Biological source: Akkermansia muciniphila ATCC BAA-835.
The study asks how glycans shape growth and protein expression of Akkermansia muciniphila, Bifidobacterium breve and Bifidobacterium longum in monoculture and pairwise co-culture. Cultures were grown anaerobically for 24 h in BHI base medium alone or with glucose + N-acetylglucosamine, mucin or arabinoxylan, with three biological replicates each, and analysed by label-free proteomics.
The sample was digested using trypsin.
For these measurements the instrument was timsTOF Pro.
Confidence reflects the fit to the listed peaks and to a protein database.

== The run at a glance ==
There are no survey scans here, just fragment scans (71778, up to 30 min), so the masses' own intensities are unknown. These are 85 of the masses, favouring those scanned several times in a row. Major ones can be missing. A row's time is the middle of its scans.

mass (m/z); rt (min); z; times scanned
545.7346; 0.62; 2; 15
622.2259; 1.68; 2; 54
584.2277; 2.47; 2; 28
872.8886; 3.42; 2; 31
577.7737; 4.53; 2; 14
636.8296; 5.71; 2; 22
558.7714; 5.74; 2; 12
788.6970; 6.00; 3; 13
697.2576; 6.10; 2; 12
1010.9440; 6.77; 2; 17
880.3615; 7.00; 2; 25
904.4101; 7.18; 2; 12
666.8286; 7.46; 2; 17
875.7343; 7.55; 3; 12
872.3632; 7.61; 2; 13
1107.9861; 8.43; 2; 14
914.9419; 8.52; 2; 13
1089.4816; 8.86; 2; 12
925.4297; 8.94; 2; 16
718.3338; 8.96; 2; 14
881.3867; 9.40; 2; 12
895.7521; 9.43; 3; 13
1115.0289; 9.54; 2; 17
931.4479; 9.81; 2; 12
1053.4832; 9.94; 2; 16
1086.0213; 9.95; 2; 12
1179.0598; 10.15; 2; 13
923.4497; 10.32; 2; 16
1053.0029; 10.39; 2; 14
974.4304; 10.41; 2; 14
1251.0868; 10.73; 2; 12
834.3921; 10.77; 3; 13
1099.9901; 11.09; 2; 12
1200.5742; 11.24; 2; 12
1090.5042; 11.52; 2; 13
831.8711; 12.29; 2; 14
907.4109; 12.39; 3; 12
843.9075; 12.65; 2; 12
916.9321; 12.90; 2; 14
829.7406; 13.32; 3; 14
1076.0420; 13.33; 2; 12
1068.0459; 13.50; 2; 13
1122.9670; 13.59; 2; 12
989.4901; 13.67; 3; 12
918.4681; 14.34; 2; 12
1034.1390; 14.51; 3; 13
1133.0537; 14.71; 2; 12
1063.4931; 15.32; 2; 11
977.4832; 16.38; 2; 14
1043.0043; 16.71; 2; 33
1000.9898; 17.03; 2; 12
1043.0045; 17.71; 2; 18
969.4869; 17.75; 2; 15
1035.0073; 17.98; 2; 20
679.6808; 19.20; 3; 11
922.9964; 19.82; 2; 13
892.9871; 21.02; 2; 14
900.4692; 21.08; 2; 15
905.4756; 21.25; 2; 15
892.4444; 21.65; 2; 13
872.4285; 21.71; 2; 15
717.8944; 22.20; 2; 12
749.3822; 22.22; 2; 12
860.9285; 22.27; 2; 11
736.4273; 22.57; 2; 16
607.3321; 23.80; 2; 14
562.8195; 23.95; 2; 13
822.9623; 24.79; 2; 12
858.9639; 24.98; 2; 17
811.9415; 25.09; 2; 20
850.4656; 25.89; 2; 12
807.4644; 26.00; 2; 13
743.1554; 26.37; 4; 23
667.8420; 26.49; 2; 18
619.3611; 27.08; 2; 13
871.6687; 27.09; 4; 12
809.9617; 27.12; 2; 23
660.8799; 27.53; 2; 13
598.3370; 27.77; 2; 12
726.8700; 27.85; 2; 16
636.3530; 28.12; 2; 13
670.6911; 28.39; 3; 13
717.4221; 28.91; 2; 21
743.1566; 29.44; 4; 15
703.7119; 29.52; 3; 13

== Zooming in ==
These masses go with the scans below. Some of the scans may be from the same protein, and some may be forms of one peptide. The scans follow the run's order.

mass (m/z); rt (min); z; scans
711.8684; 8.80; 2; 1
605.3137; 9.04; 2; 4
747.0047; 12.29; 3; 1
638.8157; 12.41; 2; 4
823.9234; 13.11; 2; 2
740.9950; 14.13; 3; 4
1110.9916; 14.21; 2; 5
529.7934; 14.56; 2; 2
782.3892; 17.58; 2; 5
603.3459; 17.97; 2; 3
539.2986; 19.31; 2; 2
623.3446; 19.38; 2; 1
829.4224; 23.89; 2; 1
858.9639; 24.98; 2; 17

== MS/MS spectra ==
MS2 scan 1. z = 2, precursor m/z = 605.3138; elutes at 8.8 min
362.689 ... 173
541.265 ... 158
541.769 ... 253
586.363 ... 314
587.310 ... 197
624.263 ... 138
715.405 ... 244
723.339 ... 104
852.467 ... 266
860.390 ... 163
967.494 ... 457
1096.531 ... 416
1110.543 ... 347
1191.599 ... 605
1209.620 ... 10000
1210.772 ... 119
Peak identities:
1209.62,parent
967.49,y8
1096.53,y9
586.36,y5
852.47,y7
715.41,y6
624.26,b5
723.34,b6
Best hit: LEDHEVRPSK
Reliability: high, 90%
Alternatives: n/a
From: Ribosomal RNA small subunit methyltransferase A (rsmA, B2UR67)

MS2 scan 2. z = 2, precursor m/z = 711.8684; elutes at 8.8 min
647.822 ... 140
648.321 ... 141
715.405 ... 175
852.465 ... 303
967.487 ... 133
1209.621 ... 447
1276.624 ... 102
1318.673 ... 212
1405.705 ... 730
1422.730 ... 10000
Compared with scan 1, the neutral mass is about 213.11 Da heavier. The peaks in common include that scan's y6, y7 and y8.
Peak identities:
1422.73,parent
1209.62,y10
852.47,y7
715.41,y6
967.49,y8
1276.62,b11
Best hit: NVLEDHEVRPSK
Reliability: high, 90%
Alternatives: n/a
From: Ribosomal RNA small subunit methyltransferase A (rsmA, B2UR67)

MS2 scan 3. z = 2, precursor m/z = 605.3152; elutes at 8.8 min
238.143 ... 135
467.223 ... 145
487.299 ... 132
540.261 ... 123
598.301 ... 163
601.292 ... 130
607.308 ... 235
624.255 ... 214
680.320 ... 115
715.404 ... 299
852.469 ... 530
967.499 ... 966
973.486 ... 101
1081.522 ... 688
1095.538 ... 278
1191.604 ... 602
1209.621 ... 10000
The same precursor as scan 1 and at about the same time. Shared peaks include scan 1's b5, y6, y7 and y8.
Peak identities:
1209.62,parent
967.50,y8
852.47,y7
715.40,y6
624.26,b5
487.30,y4
540.26,y9-NH3^2
Best hit: LEDHEVRPSK
Reliability: very high, 99%
Alternatives: n/a
From: Ribosomal RNA small subunit methyltransferase A (rsmA, B2UR67)

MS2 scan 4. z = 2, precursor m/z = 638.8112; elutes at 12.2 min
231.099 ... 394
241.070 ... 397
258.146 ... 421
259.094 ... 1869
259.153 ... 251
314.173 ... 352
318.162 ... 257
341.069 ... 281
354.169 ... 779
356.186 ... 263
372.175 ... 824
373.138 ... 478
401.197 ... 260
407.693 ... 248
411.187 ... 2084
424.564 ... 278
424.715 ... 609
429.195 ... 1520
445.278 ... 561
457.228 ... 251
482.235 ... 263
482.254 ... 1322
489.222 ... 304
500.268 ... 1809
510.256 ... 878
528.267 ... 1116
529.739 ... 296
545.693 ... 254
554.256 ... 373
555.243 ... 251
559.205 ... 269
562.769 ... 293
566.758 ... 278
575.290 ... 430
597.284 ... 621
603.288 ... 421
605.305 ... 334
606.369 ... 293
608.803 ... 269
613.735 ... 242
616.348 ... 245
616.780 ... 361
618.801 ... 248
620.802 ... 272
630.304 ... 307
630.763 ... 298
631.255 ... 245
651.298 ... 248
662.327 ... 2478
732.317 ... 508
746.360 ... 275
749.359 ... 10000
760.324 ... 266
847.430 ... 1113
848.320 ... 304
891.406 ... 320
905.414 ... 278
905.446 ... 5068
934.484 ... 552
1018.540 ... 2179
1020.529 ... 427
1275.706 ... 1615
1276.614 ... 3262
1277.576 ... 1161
Peak identities:
749.36,y7
905.45,y9
1276.61,parent
662.33,y6
1018.54,y10
411.19,b4-H2O
259.09,b2
500.27,a5
429.20,b4
528.27,b5
510.26,b5-H2O
372.18,b3
354.17,b3-H2O
597.28,b6-H2O
424.72,y8^2
445.28,y4
258.15,y2-NH3
231.10,a2
605.31,y5
630.30,parent-NH3^2
Best hit: EELGVSGC(cam)GLQK
Reliability: very high, 99%
Alternatives: n/a
From: Ribosomal RNA small subunit methyltransferase A (rsmA, B2UR67)

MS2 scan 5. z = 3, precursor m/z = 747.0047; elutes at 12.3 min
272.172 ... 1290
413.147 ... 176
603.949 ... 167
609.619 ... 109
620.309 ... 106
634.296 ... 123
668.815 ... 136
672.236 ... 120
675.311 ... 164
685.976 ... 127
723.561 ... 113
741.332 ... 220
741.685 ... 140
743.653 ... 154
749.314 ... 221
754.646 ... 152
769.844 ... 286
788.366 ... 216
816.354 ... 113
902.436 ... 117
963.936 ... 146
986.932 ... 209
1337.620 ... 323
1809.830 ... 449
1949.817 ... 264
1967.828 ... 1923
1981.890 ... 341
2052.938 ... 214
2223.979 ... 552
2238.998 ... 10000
Peak identities:
2239.00,parent
1967.83,b18
272.17,y2
1809.83,y16
1981.89,y18
1949.82,b18-H2O
741.33,parent-NH3^3
788.37,y7
2052.94,y19
668.82,b12^2
Best hit: WAGDPHVEVHHADGASWDPR
Reliability: high, 90%
Alternatives: n/a
From: Ribosomal RNA small subunit methyltransferase A (rsmA, B2UR67)

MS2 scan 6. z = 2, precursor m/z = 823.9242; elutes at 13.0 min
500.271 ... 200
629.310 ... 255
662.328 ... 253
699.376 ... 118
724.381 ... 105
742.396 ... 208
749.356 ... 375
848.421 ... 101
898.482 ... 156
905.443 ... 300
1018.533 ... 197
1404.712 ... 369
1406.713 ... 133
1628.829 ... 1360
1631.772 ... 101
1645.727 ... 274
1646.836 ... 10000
Compared with scan 4, the neutral mass is about 370.23 Da heavier. Shared peaks include that scan's y6, y7, y9 and y10. Moved by the same mass: scan 4's b2 to 629.31 (b5 here), b3 to 742.40 (b6 here), b5 to 898.48 (b8 here).
Peak identities:
1646.84,parent
749.36,y7
1404.71,y13
905.44,y9
629.31,b5
662.33,y6
742.40,b6
500.27,b4
1018.53,y10
898.48,b8
724.38,b6-H2O
848.42,y8
Best hit: ELKEELGVSGC(cam)GLQK
Reliability: very high, 99%
Alternatives: n/a
From: Ribosomal RNA small subunit methyltransferase A (rsmA, B2UR67)

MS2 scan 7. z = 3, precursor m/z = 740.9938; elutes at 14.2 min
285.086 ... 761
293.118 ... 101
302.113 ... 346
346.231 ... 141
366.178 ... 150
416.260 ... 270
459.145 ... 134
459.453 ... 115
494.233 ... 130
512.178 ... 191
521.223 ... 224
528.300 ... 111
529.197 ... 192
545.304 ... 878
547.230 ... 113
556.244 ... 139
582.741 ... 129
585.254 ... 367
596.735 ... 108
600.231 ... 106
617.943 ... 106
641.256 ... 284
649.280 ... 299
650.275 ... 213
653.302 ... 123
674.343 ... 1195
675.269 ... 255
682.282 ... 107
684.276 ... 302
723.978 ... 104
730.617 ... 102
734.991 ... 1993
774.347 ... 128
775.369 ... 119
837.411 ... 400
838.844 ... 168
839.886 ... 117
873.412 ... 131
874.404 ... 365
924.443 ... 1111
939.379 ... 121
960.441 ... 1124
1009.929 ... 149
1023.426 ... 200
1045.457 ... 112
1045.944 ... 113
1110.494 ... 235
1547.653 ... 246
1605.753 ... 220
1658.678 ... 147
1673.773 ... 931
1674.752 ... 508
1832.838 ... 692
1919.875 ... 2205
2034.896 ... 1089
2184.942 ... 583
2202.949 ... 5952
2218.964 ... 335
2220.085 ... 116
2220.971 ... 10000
Peak identities:
2220.97,parent
1919.88,y19
734.99,parent-H2O^3
674.34,y6
960.44,y19^2
924.44,y8
2034.90,y20
545.30,y5
1832.84,y18
1674.75,y16
837.41,y7
302.11,b2
649.28,b13^2
416.26,y4
675.27,b7
1547.65,b15
1110.49,y10
529.20,b5-H2O
838.84,b16^2
366.18,internal HLD
1658.68,b16-H2O
556.24,b11^2
873.41,y17^2
547.23,b11-H2O^2
600.23,b6-H2O
Best hit: WDSSAAGHLDAGESYEEAAVR
Reliability: very high, 99%
Alternatives: n/a
From: Ribosomal RNA small subunit methyltransferase A (rsmA, B2UR67)

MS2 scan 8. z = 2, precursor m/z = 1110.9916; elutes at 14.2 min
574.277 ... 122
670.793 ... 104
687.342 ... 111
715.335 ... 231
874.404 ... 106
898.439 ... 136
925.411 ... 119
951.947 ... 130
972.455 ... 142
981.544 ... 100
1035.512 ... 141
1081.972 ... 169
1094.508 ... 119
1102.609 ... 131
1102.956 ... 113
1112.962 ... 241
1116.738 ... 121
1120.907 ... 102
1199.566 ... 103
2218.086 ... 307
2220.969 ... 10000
Peak identities:
2220.97,parent
925.41,b9
Best hit: WDSSAAGHLDAGESYEEAAVR
Reliability: low, 60%
Alternatives: n/a
From: Ribosomal RNA small subunit methyltransferase A (rsmA, B2UR67), if the peptide is right

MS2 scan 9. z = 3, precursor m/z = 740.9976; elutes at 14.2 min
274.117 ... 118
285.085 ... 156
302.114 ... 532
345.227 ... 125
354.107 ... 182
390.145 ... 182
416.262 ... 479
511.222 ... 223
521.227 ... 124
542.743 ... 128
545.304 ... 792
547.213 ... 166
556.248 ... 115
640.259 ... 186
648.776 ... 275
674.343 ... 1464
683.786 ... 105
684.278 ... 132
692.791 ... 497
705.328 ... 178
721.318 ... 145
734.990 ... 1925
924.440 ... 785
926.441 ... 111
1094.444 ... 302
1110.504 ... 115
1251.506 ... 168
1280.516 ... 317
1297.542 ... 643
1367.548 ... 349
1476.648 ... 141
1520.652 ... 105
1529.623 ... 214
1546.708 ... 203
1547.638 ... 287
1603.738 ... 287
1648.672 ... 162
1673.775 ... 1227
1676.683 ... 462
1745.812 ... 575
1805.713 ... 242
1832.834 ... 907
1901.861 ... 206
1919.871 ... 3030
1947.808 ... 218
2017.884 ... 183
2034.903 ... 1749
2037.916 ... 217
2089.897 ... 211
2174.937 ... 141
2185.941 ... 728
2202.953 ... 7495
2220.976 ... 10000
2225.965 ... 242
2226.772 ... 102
The same precursor as scan 7 and at about the same time. The peaks in common include scan 7's y4, y5, y6, y8, y10, y18, y19 and y20.
Peak identities:
2220.98,parent
1919.87,y19
734.99,parent-H2O^3
2034.90,y20
674.34,y6
1832.83,y18
545.30,y5
924.44,y8
1297.54,b13
1745.81,y17
302.11,b2
692.79,b14^2
416.26,y4
1676.68,b16
1547.64,b15
1603.74,y15
1805.71,b17
1947.81,b19
1529.62,b15-H2O
1901.86,y19-H2O
1546.71,y14
2017.88,y20-NH3
705.33,y13^2
547.21,b5
345.23,y3
274.12,a2
556.25,b11^2
1110.50,y10
683.79,b14-H2O^2
Best hit: WDSSAAGHLDAGESYEEAAVR
Reliability: very high, 99%
Alternatives: n/a
From: Ribosomal RNA small subunit methyltransferase A (rsmA, B2UR67)

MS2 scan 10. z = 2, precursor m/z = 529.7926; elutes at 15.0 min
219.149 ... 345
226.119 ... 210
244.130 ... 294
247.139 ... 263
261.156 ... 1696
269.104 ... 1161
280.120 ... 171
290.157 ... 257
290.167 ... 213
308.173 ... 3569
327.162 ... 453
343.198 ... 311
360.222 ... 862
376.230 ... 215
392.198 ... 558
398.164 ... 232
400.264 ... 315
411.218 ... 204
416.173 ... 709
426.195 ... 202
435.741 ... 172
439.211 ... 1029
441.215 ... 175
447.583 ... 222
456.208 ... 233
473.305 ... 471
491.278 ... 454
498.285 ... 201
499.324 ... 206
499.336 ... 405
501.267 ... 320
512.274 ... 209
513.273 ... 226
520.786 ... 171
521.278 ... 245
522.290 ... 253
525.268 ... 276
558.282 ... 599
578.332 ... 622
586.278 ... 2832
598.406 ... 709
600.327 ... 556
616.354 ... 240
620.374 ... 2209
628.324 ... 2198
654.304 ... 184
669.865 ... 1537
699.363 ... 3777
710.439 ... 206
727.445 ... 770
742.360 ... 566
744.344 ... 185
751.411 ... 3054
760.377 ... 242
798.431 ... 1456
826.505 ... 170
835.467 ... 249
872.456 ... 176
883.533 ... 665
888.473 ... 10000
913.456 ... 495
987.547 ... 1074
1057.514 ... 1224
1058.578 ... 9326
Peak identities:
888.47,y7
1058.58,parent
699.36,b6
308.17,b3
751.41,y6
586.28,b5
620.37,y5
261.16,y2
798.43,b7
269.10,internal HM
987.55,y8
439.21,b4
360.22,y3
416.17,internal HMF
558.28,a5
392.20,internal MFL
473.31,y4
343.20,y3-NH3
244.13,y2-NH3
290.16,b3-H2O
521.28,parent-NH3^2
411.22,a4
520.79,parent-H2O^2
Best hit: AVHMFLVNK
Reliability: very high, 99%
Alternatives: n/a
From: Ribosomal RNA small subunit methyltransferase A (rsmA, B2UR67)
Likely also present: FVSPAAEGVEVVKPR/3 at m/z 528.96, with y3 400.26, y4 499.34, y5 598.41, y6 727.45, y8 883.53

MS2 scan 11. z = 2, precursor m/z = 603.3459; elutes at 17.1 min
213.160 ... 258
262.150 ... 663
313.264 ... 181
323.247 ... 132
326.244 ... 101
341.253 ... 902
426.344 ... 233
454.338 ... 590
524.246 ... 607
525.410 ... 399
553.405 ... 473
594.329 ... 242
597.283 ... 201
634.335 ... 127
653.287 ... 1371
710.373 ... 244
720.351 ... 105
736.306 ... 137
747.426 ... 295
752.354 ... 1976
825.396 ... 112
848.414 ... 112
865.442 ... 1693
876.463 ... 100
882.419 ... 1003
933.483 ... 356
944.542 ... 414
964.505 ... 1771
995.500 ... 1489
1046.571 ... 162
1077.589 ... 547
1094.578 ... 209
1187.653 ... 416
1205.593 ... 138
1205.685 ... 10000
Peak identities:
1205.69,parent
752.35,y6
964.51,y8
865.44,y7
653.29,y5
341.25,b3
262.15,y2
524.25,y4
454.34,b4
1077.59,y9
553.41,b5
944.54,b8
525.41,a5
426.34,a4
848.41,y7-NH3
Best hit: KLVLVEFDSR
Reliability: very high, 99%
Alternatives: n/a
From: Ribosomal RNA small subunit methyltransferase A (rsmA, B2UR67)
Likely also present: IVLGDISYAEK/2 at m/z 604.33, with b2 213.16, b3 326.24, y5 597.28, y6 710.37, y7 825.40, y8 882.42, y9 995.50

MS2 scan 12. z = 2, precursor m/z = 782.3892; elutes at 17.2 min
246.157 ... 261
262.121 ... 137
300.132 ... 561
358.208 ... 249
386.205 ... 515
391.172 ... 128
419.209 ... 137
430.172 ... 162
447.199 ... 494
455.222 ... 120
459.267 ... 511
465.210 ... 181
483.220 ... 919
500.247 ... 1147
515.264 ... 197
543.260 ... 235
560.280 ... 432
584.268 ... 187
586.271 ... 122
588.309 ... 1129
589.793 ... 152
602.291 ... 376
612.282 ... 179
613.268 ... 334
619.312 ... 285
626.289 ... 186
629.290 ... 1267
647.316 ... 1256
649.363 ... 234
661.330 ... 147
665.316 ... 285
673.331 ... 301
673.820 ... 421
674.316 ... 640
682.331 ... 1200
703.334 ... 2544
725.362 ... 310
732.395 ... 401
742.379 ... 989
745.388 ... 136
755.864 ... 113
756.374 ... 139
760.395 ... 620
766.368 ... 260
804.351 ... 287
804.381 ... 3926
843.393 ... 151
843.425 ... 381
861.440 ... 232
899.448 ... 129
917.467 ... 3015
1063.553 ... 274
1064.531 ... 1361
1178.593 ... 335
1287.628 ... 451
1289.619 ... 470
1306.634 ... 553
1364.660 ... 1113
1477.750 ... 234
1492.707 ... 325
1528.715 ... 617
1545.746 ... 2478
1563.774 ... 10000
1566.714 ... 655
Peak identities:
1563.77,parent
804.38,y7
917.47,y8
703.33,y6
1064.53,y9
647.32,b6
682.33,y12^2
500.25,b5
588.31,y5
742.38,b7-H2O
483.22,b5-NH3
674.32,y12-NH3^2 isotope
760.40,b7
300.13,internal GQN
1306.63,y11
386.21,b4
459.27,y4
447.20,internal GQNF
1289.62,y11-NH3
673.82,y12-NH3^2
843.43,b8-H2O
1178.59,y10
673.33,y12-H2O^2
246.16,y2
358.21,a4
861.44,b8
589.79,y10^2
899.45,y8-H2O
Best hit: SLGQNFLTDENVAR
Reliability: very high, 99%
Alternatives: n/a
From: Ribosomal RNA small subunit methyltransferase A (rsmA, B2UR67)

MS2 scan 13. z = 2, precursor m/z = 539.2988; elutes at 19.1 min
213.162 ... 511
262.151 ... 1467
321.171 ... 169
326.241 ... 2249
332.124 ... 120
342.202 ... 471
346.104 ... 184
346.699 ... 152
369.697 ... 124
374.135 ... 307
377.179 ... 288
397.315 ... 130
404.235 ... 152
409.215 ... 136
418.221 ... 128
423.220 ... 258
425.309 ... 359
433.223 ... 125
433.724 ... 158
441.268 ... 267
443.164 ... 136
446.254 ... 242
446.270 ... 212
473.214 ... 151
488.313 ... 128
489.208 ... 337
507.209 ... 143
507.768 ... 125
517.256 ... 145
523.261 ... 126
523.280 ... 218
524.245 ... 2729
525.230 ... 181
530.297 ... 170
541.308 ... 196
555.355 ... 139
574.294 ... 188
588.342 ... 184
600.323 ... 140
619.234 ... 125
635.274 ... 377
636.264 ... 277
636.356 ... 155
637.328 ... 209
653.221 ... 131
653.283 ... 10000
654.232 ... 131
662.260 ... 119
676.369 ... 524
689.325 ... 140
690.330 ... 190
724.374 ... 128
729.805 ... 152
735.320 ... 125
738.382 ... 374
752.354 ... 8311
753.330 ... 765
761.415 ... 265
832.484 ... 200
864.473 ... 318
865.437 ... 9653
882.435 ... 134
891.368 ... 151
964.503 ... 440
Compared with scan 11, this peptide measures about 128.09 Da lighter. The peaks in common include that scan's y2, y4, y5, y6, y7 and y8. Moved by the same mass: scan 11's b3 to 213.16 (b2 here), b4 to 326.24 (b3 here), b5 to 425.31 (b4 here).
Peak identities:
653.28,y5
865.44,y7
752.35,y6
524.25,y4
326.24,b3
262.15,y2
213.16,b2
342.20,internal LVE
964.50,y8
635.27,y5-H2O
425.31,b4
377.18,y3
636.26,y5-NH3
441.27,internal VLVE
530.30,parent-H2O^2
397.32,a4
433.22,y7^2
735.32,y6-NH3
Best hit: LVLVEFDSR
Reliability: very high, 99%
Alternatives: n/a
From: Ribosomal RNA small subunit methyltransferase A (rsmA, B2UR67)

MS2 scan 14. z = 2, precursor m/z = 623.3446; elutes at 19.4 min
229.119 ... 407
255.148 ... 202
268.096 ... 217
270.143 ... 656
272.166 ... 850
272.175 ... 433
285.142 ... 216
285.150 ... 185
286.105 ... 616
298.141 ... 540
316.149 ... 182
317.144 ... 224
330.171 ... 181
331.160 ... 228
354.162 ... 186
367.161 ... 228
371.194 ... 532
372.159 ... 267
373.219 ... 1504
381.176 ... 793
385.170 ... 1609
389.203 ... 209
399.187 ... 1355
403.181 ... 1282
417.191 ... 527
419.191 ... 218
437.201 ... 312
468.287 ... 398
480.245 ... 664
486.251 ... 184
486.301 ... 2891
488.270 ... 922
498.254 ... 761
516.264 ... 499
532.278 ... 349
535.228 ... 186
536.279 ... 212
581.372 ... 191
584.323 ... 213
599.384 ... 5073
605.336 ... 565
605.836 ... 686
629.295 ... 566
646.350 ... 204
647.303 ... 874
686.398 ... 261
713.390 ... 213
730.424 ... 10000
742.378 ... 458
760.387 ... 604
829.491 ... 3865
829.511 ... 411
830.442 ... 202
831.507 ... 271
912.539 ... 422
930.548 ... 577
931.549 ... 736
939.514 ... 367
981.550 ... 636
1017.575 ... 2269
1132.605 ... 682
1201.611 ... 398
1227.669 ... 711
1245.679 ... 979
Peak identities:
730.42,y6
599.38,y5
829.49,y7
486.30,y4
1017.58,y9
373.22,y3
399.19,b4-H2O
403.18,internal DSTV
1245.68,parent
488.27,a5
647.30,b6
498.25,b5-H2O
1132.61,y10
760.39,b7
930.55,y8
629.30,b6-H2O
298.14,b3-H2O
417.19,b4
516.26,b5
742.38,b7-H2O
272.18,y2
912.54,y8-H2O
229.12,b2
468.29,y4-H2O
419.19,internal STVM
713.39,y6-NH3
389.20,a4
255.15,y2-NH3
581.37,y5-H2O
316.15,b3
Best hit: IDSTVMLLTPR
Reliability: very high, 99%
Alternatives: n/a
From: Ribosomal RNA small subunit methyltransferase A (rsmA, B2UR67)

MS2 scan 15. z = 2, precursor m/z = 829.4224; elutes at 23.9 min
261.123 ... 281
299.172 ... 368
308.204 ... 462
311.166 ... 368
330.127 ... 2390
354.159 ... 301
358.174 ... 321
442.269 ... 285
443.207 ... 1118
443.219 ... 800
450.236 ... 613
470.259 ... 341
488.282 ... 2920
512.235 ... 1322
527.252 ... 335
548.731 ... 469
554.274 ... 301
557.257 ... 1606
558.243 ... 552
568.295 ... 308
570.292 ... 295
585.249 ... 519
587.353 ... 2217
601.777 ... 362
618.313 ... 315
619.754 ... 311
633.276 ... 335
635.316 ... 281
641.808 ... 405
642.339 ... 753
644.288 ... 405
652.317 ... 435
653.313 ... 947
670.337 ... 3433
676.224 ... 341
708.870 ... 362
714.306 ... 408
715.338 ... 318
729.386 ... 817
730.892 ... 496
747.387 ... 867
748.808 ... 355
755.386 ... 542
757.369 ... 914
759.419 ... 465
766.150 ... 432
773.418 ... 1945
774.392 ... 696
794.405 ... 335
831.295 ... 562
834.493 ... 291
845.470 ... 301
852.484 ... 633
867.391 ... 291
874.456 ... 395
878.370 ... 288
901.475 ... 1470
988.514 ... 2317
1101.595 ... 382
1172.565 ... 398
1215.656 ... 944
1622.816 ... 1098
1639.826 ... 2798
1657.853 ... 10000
Peak identities:
1657.85,parent
670.34,b6
488.28,y4
330.13,b3
988.51,y8
587.35,y5
773.42,y6
557.26,b5
901.48,y7
653.31,b6-NH3
1215.66,y10
757.37,b7
729.39,y12^2
443.22,b4
642.34,a6
652.32,b6-H2O
1101.60,y9
470.26,internal ELNL
Best hit: AEELNLSQWVELAR
Reliability: high, 90%
Alternatives: n/a
From: Ribosomal RNA small subunit methyltransferase A (rsmA, B2UR67)

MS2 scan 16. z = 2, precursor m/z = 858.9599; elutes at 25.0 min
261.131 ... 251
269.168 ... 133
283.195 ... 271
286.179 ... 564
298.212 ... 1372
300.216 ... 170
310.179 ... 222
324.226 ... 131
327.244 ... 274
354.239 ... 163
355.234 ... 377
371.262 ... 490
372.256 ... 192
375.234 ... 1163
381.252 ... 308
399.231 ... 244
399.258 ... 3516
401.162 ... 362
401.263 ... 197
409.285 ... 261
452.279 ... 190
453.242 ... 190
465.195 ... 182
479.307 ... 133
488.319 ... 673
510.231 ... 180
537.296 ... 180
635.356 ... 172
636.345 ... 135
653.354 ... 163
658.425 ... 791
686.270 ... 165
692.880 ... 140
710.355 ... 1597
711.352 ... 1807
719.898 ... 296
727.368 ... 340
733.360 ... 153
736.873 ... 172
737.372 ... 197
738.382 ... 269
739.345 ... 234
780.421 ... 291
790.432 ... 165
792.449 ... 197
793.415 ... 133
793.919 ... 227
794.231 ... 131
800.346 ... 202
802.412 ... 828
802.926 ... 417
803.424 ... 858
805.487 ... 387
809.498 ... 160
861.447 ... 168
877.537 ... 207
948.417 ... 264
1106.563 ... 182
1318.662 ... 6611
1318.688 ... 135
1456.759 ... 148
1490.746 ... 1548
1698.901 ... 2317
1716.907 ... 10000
Peak identities:
1716.91,parent
1318.66,y12
399.26,b4
710.36,y13^2
1490.75,y14
298.21,b3
375.23,y3
802.41,y15^2
658.43,y6
488.32,y4
371.26,a4
805.49,y7
381.25,b4-H2O
793.92,y15-NH3^2
737.37,y14-NH3^2
1106.56,y10
736.87,y14-H2O^2
793.42,y15-H2O^2
Best hit: ILATPDDDAFGLLSLR
Reliability: very high, 99%
Alternatives: n/a
From: Ribosomal RNA small subunit methyltransferase A (rsmA, B2UR67)

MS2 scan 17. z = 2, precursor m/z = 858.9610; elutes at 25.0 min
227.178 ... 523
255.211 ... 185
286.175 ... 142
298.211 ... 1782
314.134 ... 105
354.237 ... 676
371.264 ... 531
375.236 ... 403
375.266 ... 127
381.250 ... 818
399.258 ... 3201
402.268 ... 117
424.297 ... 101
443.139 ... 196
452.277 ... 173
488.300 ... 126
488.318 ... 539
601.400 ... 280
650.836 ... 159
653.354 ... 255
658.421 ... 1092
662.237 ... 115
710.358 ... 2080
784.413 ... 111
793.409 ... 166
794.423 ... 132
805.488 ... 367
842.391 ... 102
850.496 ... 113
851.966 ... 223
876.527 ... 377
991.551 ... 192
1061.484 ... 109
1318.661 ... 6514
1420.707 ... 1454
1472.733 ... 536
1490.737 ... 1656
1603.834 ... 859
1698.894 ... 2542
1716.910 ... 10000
The same precursor as scan 16 and at about the same time. Shared peaks include scan 16's b4, y3, y4, y6, y7, y12, y13^2 and y14.
Peak identities:
1716.91,parent
1318.66,y12
399.26,b4
710.36,y13^2
298.21,b3
1490.74,y14
658.42,y6
1603.83,y15
381.25,b4-H2O
488.32,y4
1472.73,y14-H2O
371.26,a4
227.18,b2
375.24,y3
876.53,y8
805.49,y7
601.40,y5
443.14,internal PDDD
991.55,y9
793.41,y15-H2O^2
650.84,y12-H2O^2
286.18,internal LAT
314.13,internal TPD
Best hit: ILATPDDDAFGLLSLR
Reliability: very high, 99%
Alternatives: n/a
From: Ribosomal RNA small subunit methyltransferase A (rsmA, B2UR67)

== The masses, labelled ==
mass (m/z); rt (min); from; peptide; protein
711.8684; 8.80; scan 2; NVLEDHEVRPSK; rsmA
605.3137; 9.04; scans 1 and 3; LEDHEVRPSK; rsmA
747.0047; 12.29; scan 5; WAGDPHVEVHHADGASWDPR; rsmA
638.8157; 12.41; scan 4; EELGVSGC(cam)GLQK; rsmA
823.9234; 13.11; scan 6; ELKEELGVSGC(cam)GLQK; rsmA
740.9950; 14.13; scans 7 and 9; WDSSAAGHLDAGESYEEAAVR; rsmA
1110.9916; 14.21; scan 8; WDSSAAGHLDAGESYEEAAVR (uncertain); rsmA, if the peptide is right
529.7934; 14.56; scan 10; AVHMFLVNK; rsmA
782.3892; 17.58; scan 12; SLGQNFLTDENVAR; rsmA
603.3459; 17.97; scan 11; KLVLVEFDSR; rsmA
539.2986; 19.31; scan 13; LVLVEFDSR; rsmA
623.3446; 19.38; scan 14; IDSTVMLLTPR; rsmA
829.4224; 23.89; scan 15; AEELNLSQWVELAR; rsmA
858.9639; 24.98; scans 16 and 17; ILATPDDDAFGLLSLR; rsmA

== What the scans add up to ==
- Scans 1, 2, 3, 4, 5, 6, 7, 9, 10, 11, 12, 13, 14, 15, 16 and 17: 13 peptides of Ribosomal RNA small subunit methyltransferase A (rsmA, B2UR67). These scans cover residues 8-33, 67-76, 85-104, 152-167, 191-201, 254-267, 312-320 and 340-375 of its 459 residues. Scan 8 may belong here too.